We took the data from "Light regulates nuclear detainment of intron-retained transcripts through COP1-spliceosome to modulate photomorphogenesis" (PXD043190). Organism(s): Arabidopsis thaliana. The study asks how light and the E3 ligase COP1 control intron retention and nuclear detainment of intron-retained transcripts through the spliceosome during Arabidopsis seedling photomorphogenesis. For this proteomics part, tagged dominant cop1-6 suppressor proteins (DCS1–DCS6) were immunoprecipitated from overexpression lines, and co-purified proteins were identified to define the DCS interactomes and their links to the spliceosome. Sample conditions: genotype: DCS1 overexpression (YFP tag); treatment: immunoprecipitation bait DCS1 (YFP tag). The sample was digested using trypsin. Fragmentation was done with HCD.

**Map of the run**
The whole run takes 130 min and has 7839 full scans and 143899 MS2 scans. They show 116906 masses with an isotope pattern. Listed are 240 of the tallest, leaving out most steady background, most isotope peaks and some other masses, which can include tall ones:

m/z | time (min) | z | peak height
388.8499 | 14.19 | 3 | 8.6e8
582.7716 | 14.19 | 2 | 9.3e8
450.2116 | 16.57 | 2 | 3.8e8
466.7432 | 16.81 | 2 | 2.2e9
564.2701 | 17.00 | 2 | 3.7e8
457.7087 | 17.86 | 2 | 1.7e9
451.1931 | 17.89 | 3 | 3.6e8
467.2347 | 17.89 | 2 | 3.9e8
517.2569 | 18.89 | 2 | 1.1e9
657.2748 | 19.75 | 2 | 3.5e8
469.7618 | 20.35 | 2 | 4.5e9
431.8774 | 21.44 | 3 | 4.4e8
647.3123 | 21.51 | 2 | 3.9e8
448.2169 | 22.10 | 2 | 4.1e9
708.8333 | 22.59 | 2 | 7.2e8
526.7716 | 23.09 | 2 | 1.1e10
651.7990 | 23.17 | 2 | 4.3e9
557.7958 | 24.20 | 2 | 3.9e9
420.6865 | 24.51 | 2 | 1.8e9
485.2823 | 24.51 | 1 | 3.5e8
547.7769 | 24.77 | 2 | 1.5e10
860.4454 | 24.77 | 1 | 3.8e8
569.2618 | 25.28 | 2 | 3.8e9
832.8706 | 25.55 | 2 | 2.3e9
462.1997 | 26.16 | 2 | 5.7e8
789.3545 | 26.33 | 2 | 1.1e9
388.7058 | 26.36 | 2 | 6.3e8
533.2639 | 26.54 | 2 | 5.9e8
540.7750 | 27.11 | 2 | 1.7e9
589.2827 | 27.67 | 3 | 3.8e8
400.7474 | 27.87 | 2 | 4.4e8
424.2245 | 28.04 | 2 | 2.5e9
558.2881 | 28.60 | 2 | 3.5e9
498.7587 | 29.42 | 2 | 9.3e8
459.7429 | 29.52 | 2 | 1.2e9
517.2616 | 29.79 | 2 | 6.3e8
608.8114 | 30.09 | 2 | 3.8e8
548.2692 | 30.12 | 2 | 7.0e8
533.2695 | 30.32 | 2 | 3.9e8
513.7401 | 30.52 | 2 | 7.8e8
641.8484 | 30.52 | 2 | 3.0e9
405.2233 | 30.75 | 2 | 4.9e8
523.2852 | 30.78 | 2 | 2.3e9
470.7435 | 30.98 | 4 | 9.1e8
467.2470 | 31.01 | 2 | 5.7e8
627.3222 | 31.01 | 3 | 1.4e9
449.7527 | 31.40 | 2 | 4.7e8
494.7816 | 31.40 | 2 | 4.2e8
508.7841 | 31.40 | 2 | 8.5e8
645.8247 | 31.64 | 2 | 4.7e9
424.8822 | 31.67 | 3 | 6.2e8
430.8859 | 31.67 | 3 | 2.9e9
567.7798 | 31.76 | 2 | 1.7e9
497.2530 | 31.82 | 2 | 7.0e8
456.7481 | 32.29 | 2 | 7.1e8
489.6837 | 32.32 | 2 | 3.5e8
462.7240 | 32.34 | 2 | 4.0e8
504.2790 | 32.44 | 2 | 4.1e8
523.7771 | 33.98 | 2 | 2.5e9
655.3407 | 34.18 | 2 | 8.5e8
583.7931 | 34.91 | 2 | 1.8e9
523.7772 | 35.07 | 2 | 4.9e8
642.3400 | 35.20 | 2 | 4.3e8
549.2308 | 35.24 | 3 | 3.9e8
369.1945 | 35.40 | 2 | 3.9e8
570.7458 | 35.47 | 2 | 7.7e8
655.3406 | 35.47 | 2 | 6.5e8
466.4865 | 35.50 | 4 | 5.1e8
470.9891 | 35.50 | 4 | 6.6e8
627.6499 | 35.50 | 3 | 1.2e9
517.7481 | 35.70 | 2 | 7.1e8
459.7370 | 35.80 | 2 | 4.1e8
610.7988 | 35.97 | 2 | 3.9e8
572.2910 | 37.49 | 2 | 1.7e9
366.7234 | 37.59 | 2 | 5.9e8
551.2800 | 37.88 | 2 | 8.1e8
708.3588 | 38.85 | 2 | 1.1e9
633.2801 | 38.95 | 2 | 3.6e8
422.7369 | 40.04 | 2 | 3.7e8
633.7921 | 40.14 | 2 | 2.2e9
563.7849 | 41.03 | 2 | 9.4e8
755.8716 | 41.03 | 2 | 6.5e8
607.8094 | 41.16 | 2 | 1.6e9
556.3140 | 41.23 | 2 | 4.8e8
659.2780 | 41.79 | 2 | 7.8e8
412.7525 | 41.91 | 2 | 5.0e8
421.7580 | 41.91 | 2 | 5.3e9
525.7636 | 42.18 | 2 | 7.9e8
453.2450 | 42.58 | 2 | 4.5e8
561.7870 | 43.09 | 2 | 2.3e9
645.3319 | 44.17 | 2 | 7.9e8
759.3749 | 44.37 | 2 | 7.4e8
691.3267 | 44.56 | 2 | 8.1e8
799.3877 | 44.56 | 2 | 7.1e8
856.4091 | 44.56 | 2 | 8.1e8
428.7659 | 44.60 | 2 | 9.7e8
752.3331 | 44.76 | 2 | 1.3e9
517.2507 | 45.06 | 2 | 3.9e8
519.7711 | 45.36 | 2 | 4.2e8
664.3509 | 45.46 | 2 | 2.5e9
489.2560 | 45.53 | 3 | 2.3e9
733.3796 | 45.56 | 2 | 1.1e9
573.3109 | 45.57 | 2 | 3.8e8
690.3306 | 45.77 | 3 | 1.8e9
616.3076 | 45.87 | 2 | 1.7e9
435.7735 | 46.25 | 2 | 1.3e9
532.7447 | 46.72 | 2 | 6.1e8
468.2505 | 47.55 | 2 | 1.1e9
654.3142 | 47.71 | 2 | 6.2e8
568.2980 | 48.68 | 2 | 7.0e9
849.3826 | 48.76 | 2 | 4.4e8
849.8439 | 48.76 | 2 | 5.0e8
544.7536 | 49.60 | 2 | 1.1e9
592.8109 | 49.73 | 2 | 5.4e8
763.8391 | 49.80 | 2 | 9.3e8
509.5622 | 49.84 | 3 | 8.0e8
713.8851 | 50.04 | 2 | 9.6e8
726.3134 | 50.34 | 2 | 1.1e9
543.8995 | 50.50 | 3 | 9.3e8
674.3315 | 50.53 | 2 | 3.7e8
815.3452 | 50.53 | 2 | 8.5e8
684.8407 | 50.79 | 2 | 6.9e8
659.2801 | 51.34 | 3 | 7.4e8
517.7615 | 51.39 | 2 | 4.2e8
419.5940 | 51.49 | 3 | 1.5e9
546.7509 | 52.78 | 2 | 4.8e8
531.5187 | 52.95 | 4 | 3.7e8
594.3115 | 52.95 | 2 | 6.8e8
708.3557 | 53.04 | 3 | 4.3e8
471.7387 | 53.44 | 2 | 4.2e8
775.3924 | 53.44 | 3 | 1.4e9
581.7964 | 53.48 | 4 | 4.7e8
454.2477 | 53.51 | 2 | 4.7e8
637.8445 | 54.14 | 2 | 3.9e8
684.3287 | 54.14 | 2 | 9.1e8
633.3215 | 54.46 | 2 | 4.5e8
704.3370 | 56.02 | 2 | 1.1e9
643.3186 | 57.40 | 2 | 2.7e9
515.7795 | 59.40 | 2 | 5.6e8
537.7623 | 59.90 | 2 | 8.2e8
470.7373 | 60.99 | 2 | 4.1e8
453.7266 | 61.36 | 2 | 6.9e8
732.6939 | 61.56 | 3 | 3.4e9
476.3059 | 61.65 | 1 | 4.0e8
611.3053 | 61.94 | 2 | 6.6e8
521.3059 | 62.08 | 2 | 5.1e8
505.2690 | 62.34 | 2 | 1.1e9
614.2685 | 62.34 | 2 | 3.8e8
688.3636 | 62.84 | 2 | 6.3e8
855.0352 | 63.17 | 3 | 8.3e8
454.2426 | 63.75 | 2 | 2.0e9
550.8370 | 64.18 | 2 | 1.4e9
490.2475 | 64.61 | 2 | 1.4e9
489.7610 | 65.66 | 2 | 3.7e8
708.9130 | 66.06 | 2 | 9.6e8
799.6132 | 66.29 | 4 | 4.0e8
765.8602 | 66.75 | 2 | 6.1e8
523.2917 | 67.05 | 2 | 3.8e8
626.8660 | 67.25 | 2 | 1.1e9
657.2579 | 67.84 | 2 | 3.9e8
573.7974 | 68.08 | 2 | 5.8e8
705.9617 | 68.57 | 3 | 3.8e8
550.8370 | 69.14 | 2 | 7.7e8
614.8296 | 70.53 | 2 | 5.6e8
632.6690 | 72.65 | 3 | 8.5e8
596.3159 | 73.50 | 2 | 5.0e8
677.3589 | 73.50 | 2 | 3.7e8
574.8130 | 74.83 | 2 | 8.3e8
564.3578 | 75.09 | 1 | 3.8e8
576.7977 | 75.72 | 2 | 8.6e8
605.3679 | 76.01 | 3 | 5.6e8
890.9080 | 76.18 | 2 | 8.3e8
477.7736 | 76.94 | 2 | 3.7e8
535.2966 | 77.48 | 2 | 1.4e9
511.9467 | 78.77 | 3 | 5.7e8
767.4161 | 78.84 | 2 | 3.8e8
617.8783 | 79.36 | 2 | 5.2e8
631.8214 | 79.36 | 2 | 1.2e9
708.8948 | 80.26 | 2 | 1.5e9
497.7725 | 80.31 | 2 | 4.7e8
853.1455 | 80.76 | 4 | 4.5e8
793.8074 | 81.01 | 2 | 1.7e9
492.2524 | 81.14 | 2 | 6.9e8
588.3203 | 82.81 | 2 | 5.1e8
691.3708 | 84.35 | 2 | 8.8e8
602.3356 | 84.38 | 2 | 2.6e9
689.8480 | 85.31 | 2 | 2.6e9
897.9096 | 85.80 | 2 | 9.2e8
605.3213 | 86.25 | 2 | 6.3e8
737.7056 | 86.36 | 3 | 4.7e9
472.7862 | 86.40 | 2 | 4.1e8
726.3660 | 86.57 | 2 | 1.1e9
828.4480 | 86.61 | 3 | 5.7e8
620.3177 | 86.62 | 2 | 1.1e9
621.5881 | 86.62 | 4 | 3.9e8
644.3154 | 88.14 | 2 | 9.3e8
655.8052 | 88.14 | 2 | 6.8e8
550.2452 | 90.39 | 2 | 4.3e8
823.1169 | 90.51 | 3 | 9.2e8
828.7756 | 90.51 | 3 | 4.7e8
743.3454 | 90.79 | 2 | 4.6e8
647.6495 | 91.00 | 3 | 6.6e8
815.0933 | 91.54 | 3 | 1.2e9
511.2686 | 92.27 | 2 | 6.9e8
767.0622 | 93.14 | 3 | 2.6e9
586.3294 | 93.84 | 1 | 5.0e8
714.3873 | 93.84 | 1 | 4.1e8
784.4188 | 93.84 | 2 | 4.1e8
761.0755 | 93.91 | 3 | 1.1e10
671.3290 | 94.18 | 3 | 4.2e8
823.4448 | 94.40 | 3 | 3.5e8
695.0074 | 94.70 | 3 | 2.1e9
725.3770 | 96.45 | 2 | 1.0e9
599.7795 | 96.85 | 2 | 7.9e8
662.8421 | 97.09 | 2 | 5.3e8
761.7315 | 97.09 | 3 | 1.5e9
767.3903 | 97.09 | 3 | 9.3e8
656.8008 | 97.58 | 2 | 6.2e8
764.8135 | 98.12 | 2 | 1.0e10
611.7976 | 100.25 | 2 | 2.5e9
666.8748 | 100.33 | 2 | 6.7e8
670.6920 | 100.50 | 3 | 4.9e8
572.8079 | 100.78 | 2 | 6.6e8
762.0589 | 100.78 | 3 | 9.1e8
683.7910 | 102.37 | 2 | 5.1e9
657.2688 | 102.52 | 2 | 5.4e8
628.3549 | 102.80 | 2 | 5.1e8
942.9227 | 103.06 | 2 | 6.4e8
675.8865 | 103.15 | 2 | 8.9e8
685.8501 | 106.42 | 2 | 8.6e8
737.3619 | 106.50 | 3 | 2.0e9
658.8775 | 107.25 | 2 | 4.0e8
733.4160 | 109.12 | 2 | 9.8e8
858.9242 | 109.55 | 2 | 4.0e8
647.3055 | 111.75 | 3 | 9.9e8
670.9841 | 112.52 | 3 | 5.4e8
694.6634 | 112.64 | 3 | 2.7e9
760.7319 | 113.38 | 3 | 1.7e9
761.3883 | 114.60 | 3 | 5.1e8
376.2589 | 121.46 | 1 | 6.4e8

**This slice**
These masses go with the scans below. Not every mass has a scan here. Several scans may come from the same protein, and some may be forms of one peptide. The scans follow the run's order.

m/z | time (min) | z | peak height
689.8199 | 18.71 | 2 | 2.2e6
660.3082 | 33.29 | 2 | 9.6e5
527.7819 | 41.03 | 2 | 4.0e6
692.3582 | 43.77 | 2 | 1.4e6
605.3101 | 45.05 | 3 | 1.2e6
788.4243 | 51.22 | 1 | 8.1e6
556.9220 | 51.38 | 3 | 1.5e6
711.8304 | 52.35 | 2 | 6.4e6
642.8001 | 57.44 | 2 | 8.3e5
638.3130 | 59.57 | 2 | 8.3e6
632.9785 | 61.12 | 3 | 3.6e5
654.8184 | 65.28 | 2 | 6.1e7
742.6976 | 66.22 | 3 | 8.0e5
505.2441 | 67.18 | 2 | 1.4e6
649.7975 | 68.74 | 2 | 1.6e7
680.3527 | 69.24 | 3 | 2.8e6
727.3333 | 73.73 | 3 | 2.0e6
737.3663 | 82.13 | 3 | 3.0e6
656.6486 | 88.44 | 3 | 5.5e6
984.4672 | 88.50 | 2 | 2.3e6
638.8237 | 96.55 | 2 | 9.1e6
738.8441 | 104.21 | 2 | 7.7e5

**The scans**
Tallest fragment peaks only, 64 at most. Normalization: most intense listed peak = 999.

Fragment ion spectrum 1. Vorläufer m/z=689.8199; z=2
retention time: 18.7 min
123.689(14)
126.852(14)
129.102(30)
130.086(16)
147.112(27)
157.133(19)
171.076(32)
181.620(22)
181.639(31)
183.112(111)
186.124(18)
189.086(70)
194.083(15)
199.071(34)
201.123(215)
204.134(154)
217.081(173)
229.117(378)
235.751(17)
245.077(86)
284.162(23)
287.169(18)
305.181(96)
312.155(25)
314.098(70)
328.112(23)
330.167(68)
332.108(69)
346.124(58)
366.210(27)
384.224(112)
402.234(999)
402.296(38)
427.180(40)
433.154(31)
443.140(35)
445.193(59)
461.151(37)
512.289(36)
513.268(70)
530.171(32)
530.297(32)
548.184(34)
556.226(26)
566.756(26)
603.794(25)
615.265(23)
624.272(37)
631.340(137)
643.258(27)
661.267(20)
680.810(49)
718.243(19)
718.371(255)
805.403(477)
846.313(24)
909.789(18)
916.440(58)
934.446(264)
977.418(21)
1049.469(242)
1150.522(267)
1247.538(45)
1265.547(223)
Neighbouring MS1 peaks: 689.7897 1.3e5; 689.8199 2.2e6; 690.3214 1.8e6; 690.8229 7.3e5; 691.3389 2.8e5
Sequence: IDTDESSTQPTGK (firm)
Annotated peaks: 147.112 -> y1, 204.134 -> y2, 305.181 -> y3, 402.234 -> y4, 530.297 -> y5, 631.340 -> y6, 718.371 -> y7, 805.403 -> y8, 934.446 -> y9, 1049.469 -> y10, 1150.522 -> y11, 1265.547 -> y12, 229.117 -> b2, 330.167 -> b3, 445.193 -> b4, 661.267 -> b6, 129.102 -> y1-H2O, 130.086 -> y1-NH3, 186.124 -> y2-H2O, 287.169 -> y3-H2O, 384.224 -> y4-H2O, 513.268 -> y5-NH3, 916.440 -> y9-H2O, 566.756 -> y11-H2O++, 1247.538 -> y12-H2O, 624.272 -> y12-H2O++, 312.155 -> b3-H2O, 427.180 -> b4-H2O, 556.226 -> b5-H2O, 643.258 -> b6-H2O, 201.123 -> a2, 680.810 -> prec-H2O++, 171.076 -> internal ST-H2O, 189.086 -> internal ST, 199.071 -> internal DT-H2O, 217.081 -> internal DT, 245.077 -> internal DE, 314.098 -> internal DTD-H2O, 328.112 -> internal TDE-H2O, 332.108 -> internal DTD, 346.124 -> internal TDE, 433.154 -> internal TDES, 461.151 -> internal DTDE

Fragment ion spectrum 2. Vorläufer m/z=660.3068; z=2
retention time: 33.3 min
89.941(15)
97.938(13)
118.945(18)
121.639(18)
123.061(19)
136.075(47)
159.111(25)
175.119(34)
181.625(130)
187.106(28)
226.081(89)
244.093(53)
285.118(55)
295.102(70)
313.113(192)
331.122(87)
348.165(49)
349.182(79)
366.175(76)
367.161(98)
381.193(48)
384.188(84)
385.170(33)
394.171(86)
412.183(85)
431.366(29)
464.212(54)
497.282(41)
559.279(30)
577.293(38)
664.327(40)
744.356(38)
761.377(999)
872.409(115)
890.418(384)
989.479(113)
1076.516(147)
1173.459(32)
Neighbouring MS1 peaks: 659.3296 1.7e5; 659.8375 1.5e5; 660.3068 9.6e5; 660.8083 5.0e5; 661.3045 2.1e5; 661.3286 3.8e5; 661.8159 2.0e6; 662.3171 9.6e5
Sequence: ENSVEPSLDSSR (firm)
Annotated peaks: 175.119 -> y1, 349.182 -> y3, 464.212 -> y4, 577.293 -> y5, 664.327 -> y6, 761.377 -> y7, 381.193 -> y7++, 890.418 -> y8, 989.479 -> y9, 1076.516 -> y10, 244.093 -> b2, 331.122 -> b3, 559.279 -> y5-H2O, 744.356 -> y7-NH3, 872.409 -> y8-H2O, 226.081 -> b2-H2O, 313.113 -> b3-H2O, 412.183 -> b4-H2O, 159.111 -> internal SV-CO, 187.106 -> internal SV

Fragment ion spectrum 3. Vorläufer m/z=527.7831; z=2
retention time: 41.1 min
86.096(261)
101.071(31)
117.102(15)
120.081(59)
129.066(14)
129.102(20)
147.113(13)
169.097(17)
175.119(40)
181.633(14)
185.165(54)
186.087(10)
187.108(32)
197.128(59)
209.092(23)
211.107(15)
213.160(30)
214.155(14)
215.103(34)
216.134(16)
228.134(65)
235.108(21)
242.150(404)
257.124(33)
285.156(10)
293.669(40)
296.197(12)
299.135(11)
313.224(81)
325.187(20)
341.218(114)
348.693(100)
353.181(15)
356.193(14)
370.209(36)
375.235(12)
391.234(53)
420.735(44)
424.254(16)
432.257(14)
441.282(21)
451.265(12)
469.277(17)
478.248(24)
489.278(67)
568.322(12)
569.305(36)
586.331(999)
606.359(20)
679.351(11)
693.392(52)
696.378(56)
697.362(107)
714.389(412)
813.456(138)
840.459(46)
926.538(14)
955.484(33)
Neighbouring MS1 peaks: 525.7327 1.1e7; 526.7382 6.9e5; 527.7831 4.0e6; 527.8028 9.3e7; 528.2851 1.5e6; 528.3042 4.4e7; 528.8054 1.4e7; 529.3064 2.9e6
Sequence: VDFSSKPFK (good)
Annotated peaks: 147.113 -> y1, 391.234 -> y3, 606.359 -> y5, 693.392 -> y6, 840.459 -> y7, 420.735 -> y7++, 955.484 -> y8, 478.248 -> y8++, 215.103 -> b2, 129.102 -> y1-H2O, 187.108 -> a2, 120.081 -> imm(F)

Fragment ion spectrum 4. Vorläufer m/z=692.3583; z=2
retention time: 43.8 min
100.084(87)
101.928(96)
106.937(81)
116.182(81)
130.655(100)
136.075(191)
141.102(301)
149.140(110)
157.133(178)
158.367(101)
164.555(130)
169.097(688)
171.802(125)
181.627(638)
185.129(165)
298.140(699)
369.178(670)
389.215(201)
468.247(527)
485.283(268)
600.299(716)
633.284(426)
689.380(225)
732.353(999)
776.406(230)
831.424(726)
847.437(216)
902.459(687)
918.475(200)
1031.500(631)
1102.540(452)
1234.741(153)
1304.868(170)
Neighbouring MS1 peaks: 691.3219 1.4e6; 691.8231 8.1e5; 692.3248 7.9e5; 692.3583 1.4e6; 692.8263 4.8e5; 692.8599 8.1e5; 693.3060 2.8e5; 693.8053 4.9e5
Sequence: LAPAEAVVEDNQK (firm)
Annotated peaks: 389.215 -> y3, 633.284 -> y5, 732.353 -> y6, 831.424 -> y7, 902.459 -> y8, 1031.500 -> y9, 1102.540 -> y10, 600.299 -> y11++, 185.129 -> b2, 157.133 -> a2, 141.102 -> internal AP-CO, 169.097 -> internal AP, 298.140 -> internal PAE, 369.178 -> internal APAE, 468.247 -> internal PAEAV

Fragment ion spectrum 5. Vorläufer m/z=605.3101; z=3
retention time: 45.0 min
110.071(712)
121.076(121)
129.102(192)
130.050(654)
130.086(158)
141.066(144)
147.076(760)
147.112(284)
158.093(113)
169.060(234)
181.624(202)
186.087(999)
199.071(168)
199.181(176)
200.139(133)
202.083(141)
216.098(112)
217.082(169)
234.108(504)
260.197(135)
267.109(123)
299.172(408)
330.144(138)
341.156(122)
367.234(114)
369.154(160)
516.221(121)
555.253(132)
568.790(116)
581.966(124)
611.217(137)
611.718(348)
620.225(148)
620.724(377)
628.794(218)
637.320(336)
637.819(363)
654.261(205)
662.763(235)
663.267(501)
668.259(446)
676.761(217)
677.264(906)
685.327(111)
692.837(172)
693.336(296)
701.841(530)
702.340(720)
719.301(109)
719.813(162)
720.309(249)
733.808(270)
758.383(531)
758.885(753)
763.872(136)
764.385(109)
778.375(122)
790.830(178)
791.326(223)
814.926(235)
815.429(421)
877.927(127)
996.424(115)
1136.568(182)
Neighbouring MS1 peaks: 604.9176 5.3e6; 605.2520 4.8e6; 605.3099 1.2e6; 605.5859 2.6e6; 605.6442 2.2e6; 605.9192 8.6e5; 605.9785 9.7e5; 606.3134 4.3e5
Sequence: ANLIEHSNDRQEFLK (firm)
Annotated peaks: 147.112 -> y1, 260.197 -> y2, 1136.568 -> y9, 568.790 -> y9++, 637.320 -> y10++, 701.841 -> y11++, 758.383 -> y12++, 814.926 -> y13++, 186.087 -> b2, 299.172 -> b3, 129.102 -> y1-H2O, 130.086 -> y1-NH3, 692.837 -> y11-H2O++, 169.060 -> b2-NH3, 158.093 -> a2, 110.071 -> imm(H), 637.819 -> y10++ isotope, 702.340 -> y11++ isotope, 758.885 -> y12++ isotope, 815.429 -> y13++ isotope

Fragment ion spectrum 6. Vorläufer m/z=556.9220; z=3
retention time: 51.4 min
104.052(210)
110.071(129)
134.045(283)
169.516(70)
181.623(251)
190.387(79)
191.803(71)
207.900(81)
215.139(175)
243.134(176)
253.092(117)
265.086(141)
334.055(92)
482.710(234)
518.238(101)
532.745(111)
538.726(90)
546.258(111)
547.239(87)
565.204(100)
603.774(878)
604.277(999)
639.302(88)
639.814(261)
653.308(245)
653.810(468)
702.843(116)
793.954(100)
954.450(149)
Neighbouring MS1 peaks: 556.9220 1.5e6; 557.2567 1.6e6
Sequence: IETGHSDTIHDVVMD (firm)
Annotated peaks: 134.045 -> y1, 265.086 -> y2, 243.134 -> b2, 954.450 -> b9, 546.258 -> b10++, 603.774 -> b11++, 653.308 -> b12++, 702.843 -> b13++, 215.139 -> a2, 253.092 -> internal HD, 104.052 -> imm(M), 110.071 -> imm(H), 604.277 -> b11++ isotope

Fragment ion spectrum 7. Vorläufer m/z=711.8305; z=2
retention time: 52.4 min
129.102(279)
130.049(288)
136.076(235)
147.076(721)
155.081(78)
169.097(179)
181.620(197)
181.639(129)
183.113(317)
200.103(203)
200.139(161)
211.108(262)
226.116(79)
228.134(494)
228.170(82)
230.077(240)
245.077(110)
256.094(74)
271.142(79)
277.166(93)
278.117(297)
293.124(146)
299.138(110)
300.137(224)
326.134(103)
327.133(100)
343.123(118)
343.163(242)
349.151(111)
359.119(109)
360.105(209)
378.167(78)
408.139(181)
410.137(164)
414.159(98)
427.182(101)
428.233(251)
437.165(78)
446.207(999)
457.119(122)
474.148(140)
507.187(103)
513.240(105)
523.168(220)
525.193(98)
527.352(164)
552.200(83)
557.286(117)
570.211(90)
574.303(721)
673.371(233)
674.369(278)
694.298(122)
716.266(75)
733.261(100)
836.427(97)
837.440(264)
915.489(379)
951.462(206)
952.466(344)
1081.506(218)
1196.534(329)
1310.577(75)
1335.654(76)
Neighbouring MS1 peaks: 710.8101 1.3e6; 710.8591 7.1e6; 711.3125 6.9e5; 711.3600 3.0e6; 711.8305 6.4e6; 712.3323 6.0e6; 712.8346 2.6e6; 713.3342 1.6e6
Sequence: LNDEDYVKPAMQ (firm)
Annotated peaks: 147.076 -> y1, 278.117 -> y2, 349.151 -> y3, 446.207 -> y4, 574.303 -> y5, 673.371 -> y6, 836.427 -> y7, 951.462 -> y8, 228.134 -> b2, 343.163 -> b3, 130.049 -> y1-NH3, 211.108 -> b2-NH3, 326.134 -> b3-NH3, 733.261 -> b6-NH3, 200.139 -> a2, 169.097 -> internal PA, 228.170 -> internal VK, 230.077 -> internal ND, 245.077 -> internal DE, 300.137 -> internal PAM, 359.119 -> internal NDE, 360.105 -> internal DED, 378.167 -> internal DYV, 408.139 -> internal EDY, 428.233 -> internal KPAM, 474.148 -> internal NDED, 523.168 -> internal DEDY, 136.076 -> imm(Y)

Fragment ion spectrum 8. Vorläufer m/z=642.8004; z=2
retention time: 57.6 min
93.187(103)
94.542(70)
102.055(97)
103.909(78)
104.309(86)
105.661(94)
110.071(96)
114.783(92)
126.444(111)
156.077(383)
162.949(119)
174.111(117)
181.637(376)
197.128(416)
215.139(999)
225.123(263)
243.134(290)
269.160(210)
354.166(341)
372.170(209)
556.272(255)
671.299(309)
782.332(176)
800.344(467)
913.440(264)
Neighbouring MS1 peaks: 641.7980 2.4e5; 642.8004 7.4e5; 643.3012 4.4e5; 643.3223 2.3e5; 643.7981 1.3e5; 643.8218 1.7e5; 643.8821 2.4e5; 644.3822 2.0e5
Sequence: EIELEDGETIH (firm)
Annotated peaks: 156.077 -> y1, 269.160 -> y2, 556.272 -> y5, 671.299 -> y6, 800.344 -> y7, 243.134 -> b2, 782.332 -> y7-H2O, 225.123 -> b2-H2O, 354.166 -> b3-H2O, 102.055 -> a1, 215.139 -> a2, 110.071 -> imm(H)

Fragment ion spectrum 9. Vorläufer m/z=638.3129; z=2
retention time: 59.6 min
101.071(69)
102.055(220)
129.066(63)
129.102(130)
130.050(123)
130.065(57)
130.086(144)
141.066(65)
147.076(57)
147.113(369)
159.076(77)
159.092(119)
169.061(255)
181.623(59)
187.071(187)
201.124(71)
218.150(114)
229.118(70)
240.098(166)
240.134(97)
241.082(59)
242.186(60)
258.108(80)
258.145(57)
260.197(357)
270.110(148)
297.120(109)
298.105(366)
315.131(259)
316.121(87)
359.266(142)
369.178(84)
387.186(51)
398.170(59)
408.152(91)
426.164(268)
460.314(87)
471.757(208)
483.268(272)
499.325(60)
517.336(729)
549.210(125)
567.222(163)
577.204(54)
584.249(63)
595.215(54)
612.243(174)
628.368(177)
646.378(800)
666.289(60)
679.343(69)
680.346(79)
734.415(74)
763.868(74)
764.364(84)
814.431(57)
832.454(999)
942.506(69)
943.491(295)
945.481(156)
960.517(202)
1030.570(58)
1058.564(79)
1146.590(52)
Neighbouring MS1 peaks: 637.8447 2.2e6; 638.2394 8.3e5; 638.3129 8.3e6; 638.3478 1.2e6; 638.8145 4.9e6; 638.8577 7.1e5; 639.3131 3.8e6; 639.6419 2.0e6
Sequence: EGEQWEGTVLK (firm)
Annotated peaks: 147.113 -> y1, 260.197 -> y2, 359.266 -> y3, 460.314 -> y4, 517.336 -> y5, 646.378 -> y6, 832.454 -> y7, 960.517 -> y8, 1146.590 -> y10, 187.071 -> b2, 129.102 -> y1-H2O, 130.086 -> y1-NH3, 242.186 -> y2-H2O, 499.325 -> y5-H2O, 628.368 -> y6-H2O, 942.506 -> y8-H2O, 943.491 -> y8-NH3, 471.757 -> y8-H2O++, 169.061 -> b2-H2O, 298.105 -> b3-H2O, 426.164 -> b4-H2O, 612.243 -> b5-H2O, 102.055 -> a1, 159.076 -> a2, 201.124 -> internal TV, 240.098 -> internal EQ-H2O, 240.134 -> internal GTV-H2O, 258.108 -> internal EQ, 258.145 -> internal GTV, 297.120 -> internal GEQ-H2O, 315.131 -> internal GEQ, 387.186 -> internal EGTV, 101.071 -> imm(Q), 159.092 -> imm(W)

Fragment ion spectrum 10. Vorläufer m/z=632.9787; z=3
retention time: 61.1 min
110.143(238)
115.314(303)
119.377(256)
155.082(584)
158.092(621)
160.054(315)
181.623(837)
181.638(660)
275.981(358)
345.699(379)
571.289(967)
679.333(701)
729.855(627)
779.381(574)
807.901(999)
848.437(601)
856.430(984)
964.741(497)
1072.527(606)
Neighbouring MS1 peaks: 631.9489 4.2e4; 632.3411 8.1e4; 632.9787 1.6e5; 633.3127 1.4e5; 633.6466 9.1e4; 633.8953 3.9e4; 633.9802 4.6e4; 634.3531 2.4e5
Sequence: NAPGVTADVSHMDTGAVVR (good)
Annotated peaks: 848.437 -> y8, 1072.527 -> y10, 679.333 -> y13++, 729.855 -> y14++, 779.381 -> y15++, 807.901 -> y16++, 856.430 -> y17++, 571.289 -> y17+++, 158.092 -> a2, 155.082 -> internal PG

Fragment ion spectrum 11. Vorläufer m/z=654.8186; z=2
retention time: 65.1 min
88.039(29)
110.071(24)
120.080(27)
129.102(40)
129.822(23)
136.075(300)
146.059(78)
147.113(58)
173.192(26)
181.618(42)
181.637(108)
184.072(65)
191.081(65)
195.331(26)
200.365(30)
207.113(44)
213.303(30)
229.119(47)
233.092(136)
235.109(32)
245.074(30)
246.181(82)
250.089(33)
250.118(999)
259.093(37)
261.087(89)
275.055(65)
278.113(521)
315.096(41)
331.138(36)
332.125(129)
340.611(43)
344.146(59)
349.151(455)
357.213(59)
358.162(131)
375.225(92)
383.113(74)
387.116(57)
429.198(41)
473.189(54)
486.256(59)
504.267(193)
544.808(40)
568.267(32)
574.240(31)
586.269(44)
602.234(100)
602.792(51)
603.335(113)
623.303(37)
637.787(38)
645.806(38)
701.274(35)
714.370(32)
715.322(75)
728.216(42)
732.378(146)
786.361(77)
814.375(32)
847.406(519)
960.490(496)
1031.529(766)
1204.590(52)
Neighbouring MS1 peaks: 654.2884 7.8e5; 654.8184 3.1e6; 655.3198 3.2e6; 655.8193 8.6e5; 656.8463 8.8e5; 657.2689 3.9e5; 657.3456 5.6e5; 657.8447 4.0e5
Sequence: NYALDEVEEVK (firm)
Annotated peaks: 147.113 -> y1, 246.181 -> y2, 375.225 -> y3, 504.267 -> y4, 603.335 -> y5, 732.378 -> y6, 847.406 -> y7, 960.490 -> y8, 1031.529 -> y9, 278.113 -> b2, 349.151 -> b3, 129.102 -> y1-H2O, 357.213 -> y3-H2O, 486.256 -> y4-H2O, 714.370 -> y6-H2O, 261.087 -> b2-NH3, 331.138 -> b3-H2O, 332.125 -> b3-NH3, 250.118 -> a2, 207.113 -> internal YA-CO, 229.119 -> internal LD, 235.109 -> internal YA, 259.093 -> internal EE, 344.146 -> internal DEV, 358.162 -> internal LDE, 429.198 -> internal ALDE, 473.189 -> internal DEVE, 88.039 -> imm(D), 136.075 -> imm(Y)

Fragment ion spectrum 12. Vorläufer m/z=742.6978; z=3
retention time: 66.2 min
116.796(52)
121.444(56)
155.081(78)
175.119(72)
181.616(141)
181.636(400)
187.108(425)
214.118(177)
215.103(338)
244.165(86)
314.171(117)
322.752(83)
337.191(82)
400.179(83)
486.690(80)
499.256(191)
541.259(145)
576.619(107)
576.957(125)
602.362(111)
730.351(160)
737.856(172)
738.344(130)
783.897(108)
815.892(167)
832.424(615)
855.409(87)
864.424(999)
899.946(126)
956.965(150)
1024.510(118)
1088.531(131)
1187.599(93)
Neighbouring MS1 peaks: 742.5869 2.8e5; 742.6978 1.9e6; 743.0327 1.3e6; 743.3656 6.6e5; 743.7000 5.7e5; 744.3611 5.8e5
Sequence: DVVNAPGVTADVSHM(+15.99)DTGAVVR (fair) or DVVNAPGVTADVSH(+15.99)MDTGAVVR (speculative)
Annotated peaks (top candidate): 175.119 -> y1, 602.362 -> y6, 864.424 -> y8, 1088.531 -> y10, 1187.599 -> y11, 737.856 -> y14++, 815.892 -> y16++, 899.946 -> y18++, 956.965 -> y19++, 215.103 -> b2, 314.171 -> b3, 499.256 -> b5, 783.897 -> y16-CH4SO++, 855.409 -> y17-H2O++, 187.108 -> a2, 155.081 -> internal PG, 214.118 -> internal VN, 541.259 -> internal PGVTAD

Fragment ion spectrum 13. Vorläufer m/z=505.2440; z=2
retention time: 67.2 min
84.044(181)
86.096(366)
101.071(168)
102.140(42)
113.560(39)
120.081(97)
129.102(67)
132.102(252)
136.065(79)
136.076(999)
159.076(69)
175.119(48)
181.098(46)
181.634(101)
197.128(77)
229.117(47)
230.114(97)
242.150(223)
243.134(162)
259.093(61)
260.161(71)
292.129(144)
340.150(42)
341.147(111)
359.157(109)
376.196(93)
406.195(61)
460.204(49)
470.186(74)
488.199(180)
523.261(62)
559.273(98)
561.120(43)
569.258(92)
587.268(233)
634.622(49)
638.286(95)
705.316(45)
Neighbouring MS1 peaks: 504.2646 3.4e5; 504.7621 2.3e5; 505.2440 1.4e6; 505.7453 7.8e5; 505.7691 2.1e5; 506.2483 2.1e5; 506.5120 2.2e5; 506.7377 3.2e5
Sequence: TGAEEVYQL (firm)
Annotated peaks: 132.102 -> y1, 260.161 -> y2, 159.076 -> b2, 230.114 -> b3, 359.157 -> b4, 488.199 -> b5, 587.268 -> b6, 242.150 -> y2-H2O, 243.134 -> y2-NH3, 406.195 -> y3-NH3, 341.147 -> b4-H2O, 470.186 -> b5-H2O, 569.258 -> b6-H2O, 460.204 -> a5, 559.273 -> a6, 229.117 -> internal EV, 259.093 -> internal EE, 292.129 -> internal YQ, 84.044 -> imm(E-H2O), 86.096 -> imm(L/I), 101.071 -> imm(Q), 136.076 -> imm(Y)

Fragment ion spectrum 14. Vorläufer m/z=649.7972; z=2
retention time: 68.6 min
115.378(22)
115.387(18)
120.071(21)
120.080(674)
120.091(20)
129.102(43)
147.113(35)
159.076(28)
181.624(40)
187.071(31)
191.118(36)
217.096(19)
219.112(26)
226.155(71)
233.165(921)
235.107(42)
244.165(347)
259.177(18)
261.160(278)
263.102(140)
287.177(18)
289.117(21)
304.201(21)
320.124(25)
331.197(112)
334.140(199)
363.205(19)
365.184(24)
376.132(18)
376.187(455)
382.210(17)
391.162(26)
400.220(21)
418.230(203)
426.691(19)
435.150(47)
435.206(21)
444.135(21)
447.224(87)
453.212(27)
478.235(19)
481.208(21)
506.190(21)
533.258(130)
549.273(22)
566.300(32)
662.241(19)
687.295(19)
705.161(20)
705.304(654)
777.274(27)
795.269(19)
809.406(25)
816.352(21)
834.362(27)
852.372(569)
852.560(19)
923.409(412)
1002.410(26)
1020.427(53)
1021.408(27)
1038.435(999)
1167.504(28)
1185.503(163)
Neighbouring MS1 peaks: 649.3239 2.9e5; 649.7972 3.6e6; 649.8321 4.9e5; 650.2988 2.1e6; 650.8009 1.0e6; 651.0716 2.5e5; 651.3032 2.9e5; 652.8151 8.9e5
Sequence: LFDAFGDDSSPK (firm)
Annotated peaks: 147.113 -> y1, 244.165 -> y2, 331.197 -> y3, 418.230 -> y4, 533.258 -> y5, 705.304 -> y7, 852.372 -> y8, 426.691 -> y8++, 923.409 -> y9, 1038.435 -> y10, 1185.503 -> y11, 261.160 -> b2, 376.187 -> b3, 447.224 -> b4, 129.102 -> y1-H2O, 226.155 -> y2-H2O, 400.220 -> y4-H2O, 687.295 -> y7-H2O, 834.362 -> y8-H2O, 1020.427 -> y10-H2O, 1021.408 -> y10-NH3, 1167.504 -> y11-H2O, 233.165 -> a2, 159.076 -> internal DA-CO, 187.071 -> internal DA, 191.118 -> internal AF-CO, 219.112 -> internal AF, 235.107 -> internal FD-CO, 263.102 -> internal FD, 320.124 -> internal FGD, 334.140 -> internal FDA, 391.162 -> internal DAFG, 435.150 -> internal FGDD, 481.208 -> internal FDAF, 120.080 -> imm(F)

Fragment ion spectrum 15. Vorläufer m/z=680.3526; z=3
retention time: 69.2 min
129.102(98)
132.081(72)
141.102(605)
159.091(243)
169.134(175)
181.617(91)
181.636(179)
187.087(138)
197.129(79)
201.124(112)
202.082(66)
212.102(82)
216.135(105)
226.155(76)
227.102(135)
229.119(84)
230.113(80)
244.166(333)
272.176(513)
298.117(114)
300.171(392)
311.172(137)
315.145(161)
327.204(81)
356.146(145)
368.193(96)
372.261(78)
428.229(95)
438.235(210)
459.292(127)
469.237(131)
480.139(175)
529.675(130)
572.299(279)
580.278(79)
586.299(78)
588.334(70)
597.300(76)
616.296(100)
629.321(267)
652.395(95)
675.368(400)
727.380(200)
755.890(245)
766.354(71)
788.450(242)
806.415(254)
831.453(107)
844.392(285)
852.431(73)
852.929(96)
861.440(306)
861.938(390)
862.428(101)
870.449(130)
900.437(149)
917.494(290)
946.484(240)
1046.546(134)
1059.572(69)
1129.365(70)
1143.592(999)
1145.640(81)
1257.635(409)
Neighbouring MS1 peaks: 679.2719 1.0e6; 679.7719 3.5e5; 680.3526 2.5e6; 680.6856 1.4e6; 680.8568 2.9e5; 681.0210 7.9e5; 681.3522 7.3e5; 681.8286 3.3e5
Sequence: IWQTGPVNPEEISESKPK (firm)
Annotated peaks: 244.166 -> y2, 372.261 -> y3, 459.292 -> y4, 588.334 -> y5, 675.368 -> y6, 788.450 -> y7, 917.494 -> y8, 1046.546 -> y9, 1143.592 -> y10, 572.299 -> y10++, 1257.635 -> y11, 629.321 -> y11++, 727.380 -> y13++, 755.890 -> y14++, 806.415 -> y15++, 870.449 -> y16++, 300.171 -> b2, 428.229 -> b3, 586.299 -> b5, 129.102 -> y1-H2O, 226.155 -> y2-H2O, 861.440 -> y16-H2O++, 861.938 -> y16-NH3++, 272.176 -> a2, 169.134 -> internal PV-CO, 197.129 -> internal PV, 201.124 -> internal IS, 212.102 -> internal NP, 216.135 -> internal SK, 227.102 -> internal PE, 230.113 -> internal QT, 311.172 -> internal PVN, 315.145 -> internal WQ, 356.146 -> internal PEE, 368.193 -> internal GPVN, 159.091 -> imm(W)

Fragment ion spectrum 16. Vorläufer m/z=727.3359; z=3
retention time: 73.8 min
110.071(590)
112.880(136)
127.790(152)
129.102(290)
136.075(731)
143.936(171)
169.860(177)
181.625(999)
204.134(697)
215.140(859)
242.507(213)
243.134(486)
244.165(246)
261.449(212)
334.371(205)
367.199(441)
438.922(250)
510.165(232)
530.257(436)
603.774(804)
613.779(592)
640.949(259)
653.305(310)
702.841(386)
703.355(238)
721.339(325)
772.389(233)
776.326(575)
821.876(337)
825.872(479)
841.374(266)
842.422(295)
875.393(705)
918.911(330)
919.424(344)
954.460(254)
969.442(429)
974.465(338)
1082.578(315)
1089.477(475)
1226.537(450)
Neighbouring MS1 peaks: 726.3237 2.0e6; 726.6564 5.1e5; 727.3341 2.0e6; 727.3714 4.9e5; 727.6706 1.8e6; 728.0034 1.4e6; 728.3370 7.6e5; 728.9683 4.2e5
Against scan 6, this peptide measures about 511.24 Da heavier. Recurring here: that scan's b2, b9, b11++, b12++ and b13++. Moved by the same mass: scan 6's y2 to 776.326 (y6 here).
Sequence: IETGHSDTIHDVVMDYYGK (firm)
Annotated peaks: 204.134 -> y2, 367.199 -> y3, 530.257 -> y4, 776.326 -> y6, 875.393 -> y7, 974.465 -> y8, 1089.477 -> y9, 1226.537 -> y10, 613.779 -> y10++, 821.876 -> y14++, 918.911 -> y16++, 969.442 -> y17++, 243.134 -> b2, 841.374 -> b8, 954.460 -> b9, 603.774 -> b11++, 653.305 -> b12++, 702.841 -> b13++, 825.872 -> b15++, 129.102 -> y1-H2O, 215.140 -> a2, 721.339 -> prec-H2O+++, 110.071 -> imm(H), 136.075 -> imm(Y)

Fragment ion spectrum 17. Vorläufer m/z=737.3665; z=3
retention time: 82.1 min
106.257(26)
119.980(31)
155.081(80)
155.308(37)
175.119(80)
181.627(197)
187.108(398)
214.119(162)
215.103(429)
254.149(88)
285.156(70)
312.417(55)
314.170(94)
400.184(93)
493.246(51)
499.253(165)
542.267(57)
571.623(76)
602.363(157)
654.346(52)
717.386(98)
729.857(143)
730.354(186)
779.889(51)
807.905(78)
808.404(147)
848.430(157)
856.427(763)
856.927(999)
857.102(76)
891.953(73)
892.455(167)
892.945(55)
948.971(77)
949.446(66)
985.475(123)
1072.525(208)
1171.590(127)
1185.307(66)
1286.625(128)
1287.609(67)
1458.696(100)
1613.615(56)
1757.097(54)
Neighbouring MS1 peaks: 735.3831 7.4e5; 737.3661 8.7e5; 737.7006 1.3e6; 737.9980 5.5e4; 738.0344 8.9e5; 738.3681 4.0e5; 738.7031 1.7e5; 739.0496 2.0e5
Against scan 10, this peptide measures about 313.16 Da heavier. Shared peaks include scan 10's y8, y10, y14++, y16++ and y17++.
Sequence: DVVNAPGVTADVSHMDTGAVVR (firm)
Annotated peaks: 175.119 -> y1, 602.363 -> y6, 717.386 -> y7, 848.430 -> y8, 985.475 -> y9, 493.246 -> y9++, 1072.525 -> y10, 1171.590 -> y11, 1286.625 -> y12, 1458.696 -> y14, 729.857 -> y14++, 807.905 -> y16++, 856.427 -> y17++, 891.953 -> y18++, 948.971 -> y19++, 215.103 -> b2, 314.170 -> b3, 499.253 -> b5, 187.108 -> a2, 155.081 -> internal PG, 214.119 -> internal VN, 254.149 -> internal PGV, 285.156 -> internal VNA, 730.354 -> y14++ isotope, 808.404 -> y16++ isotope, 856.927 -> y17++ isotope

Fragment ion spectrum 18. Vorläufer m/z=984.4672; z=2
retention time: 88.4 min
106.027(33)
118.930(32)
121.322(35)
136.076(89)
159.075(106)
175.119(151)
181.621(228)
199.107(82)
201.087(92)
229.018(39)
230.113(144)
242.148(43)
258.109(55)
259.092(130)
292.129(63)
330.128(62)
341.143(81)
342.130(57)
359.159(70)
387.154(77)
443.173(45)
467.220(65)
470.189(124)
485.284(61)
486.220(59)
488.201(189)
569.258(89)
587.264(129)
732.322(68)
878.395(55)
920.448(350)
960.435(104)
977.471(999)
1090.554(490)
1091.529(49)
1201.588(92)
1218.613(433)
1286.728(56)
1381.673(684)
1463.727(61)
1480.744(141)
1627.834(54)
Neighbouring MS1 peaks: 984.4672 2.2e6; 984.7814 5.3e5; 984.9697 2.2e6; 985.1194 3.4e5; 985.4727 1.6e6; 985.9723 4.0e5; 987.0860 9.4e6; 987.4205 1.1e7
Relative to scan 13, this peptide measures about 958.45 Da heavier. Shared peaks include scan 13's b2, b3, b4, b5 and b6. Shifted by that mass: scan 13's y1 to 1090.554 (y9 here), y2 to 1218.613 (y10 here).
Sequence: TGAEEVYQLGPLNEYER (firm)
Annotated peaks: 175.119 -> y1, 467.220 -> y3, 920.448 -> y7, 977.471 -> y8, 1090.554 -> y9, 1218.613 -> y10, 1381.673 -> y11, 1480.744 -> y12, 159.075 -> b2, 230.113 -> b3, 359.159 -> b4, 488.201 -> b5, 587.264 -> b6, 878.395 -> b8, 960.435 -> y8-NH3, 1201.588 -> y10-NH3, 1463.727 -> y12-NH3, 341.143 -> b4-H2O, 470.189 -> b5-H2O, 569.258 -> b6-H2O, 732.322 -> b7-H2O, 201.087 -> internal AE, 242.148 -> internal QL, 258.109 -> internal GAE, 259.092 -> internal EE, 292.129 -> internal YQ, 330.128 -> internal AEE, 387.154 -> internal GAEE, 136.076 -> imm(Y)

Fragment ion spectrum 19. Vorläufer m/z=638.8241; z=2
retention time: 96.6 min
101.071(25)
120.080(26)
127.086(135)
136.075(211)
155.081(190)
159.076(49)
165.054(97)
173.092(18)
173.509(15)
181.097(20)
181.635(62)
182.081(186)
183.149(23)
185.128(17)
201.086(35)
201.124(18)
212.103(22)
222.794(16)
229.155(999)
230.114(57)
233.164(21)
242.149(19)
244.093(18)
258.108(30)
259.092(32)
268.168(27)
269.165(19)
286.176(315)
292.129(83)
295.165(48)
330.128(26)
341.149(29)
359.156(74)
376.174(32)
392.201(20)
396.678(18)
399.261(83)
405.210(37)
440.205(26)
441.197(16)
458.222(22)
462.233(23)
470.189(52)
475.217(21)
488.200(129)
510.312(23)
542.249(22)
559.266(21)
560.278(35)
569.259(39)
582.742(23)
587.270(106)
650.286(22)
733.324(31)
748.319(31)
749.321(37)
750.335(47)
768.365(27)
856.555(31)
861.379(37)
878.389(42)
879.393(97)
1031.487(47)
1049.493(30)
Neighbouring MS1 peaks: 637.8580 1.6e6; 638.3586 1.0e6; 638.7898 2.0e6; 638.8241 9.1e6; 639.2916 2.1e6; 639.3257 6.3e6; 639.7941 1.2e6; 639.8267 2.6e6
Relative to scan 13, this peptide measures about 267.16 Da heavier. Recurring here: scan 13's b2, b3, b4, b5 and b6. Shifted by that mass: that scan's y1 to 399.261 (y4 here).
Sequence: TGAEEVYQLGPL (firm)
Annotated peaks: 229.155 -> y2, 286.176 -> y3, 399.261 -> y4, 159.076 -> b2, 230.114 -> b3, 359.156 -> b4, 488.200 -> b5, 587.270 -> b6, 750.335 -> b7, 878.389 -> b8, 268.168 -> y3-H2O, 212.103 -> b3-H2O, 341.149 -> b4-H2O, 470.189 -> b5-H2O, 569.259 -> b6-H2O, 127.086 -> internal GP-CO, 155.081 -> internal GP, 173.092 -> internal AE-CO, 201.086 -> internal AE, 242.149 -> internal QL, 258.108 -> internal GAE, 259.092 -> internal EE, 292.129 -> internal YQ, 330.128 -> internal AEE, 405.210 -> internal YQL, 462.233 -> internal YQLG, 101.071 -> imm(Q), 136.075 -> imm(Y)

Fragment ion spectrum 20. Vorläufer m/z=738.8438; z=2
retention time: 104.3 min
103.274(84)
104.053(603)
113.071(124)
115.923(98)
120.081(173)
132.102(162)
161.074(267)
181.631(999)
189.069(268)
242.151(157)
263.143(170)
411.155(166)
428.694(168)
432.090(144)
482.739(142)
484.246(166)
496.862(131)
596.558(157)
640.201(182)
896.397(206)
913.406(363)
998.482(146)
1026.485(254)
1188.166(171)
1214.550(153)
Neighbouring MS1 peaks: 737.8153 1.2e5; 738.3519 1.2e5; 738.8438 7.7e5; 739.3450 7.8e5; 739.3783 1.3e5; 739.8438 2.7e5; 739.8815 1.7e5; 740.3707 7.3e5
Sequence: LQAGNGEEGGLMGML (good)
Annotated peaks: 132.102 -> y1, 263.143 -> y2, 242.151 -> b2, 913.406 -> b10, 1026.485 -> b11, 1214.550 -> b13, 104.053 -> imm(M)

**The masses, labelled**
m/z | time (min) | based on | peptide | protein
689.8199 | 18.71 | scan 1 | IDTDESSTQPTGK | AMC4
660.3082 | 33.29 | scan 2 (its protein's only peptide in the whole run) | ENSVEPSLDSSR | At1g03900 (rests on one peptide)
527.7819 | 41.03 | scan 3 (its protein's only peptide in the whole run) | VDFSSKPFK | NTR1 (or a close relative) (rests on one peptide)
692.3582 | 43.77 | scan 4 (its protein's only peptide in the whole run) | LAPAEAVVEDNQK | NUP50A (rests on one peptide)
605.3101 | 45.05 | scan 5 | ANLIEHSNDRQEFLK | Aminopeptidase (Q9LT83)
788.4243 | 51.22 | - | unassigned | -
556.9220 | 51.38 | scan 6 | IETGHSDTIHDVVMD | SEC13A
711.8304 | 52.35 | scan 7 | LNDEDYVKPAMQ | AMC4
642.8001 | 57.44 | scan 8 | EIELEDGETIH | AMC4
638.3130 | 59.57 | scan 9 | EGEQWEGTVLK | SEC13A
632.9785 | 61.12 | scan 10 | NAPGVTADVSHMDTGAVVR | PMDH2
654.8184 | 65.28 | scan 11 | NYALDEVEEVK | PSAE2
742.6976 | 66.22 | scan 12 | DVVNAPGVTADVSHM(+15.99)DTGAVVR (site uncertain) | PMDH2
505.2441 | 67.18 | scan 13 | TGAEEVYQL | PMDH2
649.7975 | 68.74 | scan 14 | LFDAFGDDSSPK | AMC4
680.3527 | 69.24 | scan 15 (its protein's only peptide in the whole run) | IWQTGPVNPEEISESKPK | Serine-threonine kinase receptor-associated protein (A0A384KUR2) (rests on one peptide)
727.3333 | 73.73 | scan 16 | IETGHSDTIHDVVMDYYGK | SEC13A
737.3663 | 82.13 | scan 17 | DVVNAPGVTADVSHMDTGAVVR | PMDH2
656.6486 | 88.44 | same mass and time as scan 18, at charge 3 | TGAEEVYQLGPLNEYER | PMDH2
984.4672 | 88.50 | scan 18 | TGAEEVYQLGPLNEYER | PMDH2
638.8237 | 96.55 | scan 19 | TGAEEVYQLGPL | PMDH2
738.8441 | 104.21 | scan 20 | LQAGNGEEGGLMGML | AMC4

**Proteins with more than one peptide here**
- Scans 1, 7, 8, 14 and 20: 5 peptides of Metacaspase-4 (AMC4, O64517). These scans cover residues 48-60, 211-221, 254-265, 277-291 and 303-314 of its 418 residues.
- Scans 6, 9 and 16: 3 peptides of Protein transport protein SEC13 homolog A (SEC13A, Q9SRI1). These scans cover residues 6-24 and 246-256 of its 302 residues.
- Scans 10, 12, 13, 17, 18 and 19: 5 peptides of Malate dehydrogenase 2, peroxisomal (PMDH2, Q9ZP05). These scans cover residues 75-96 and 315-331 of its 354 residues.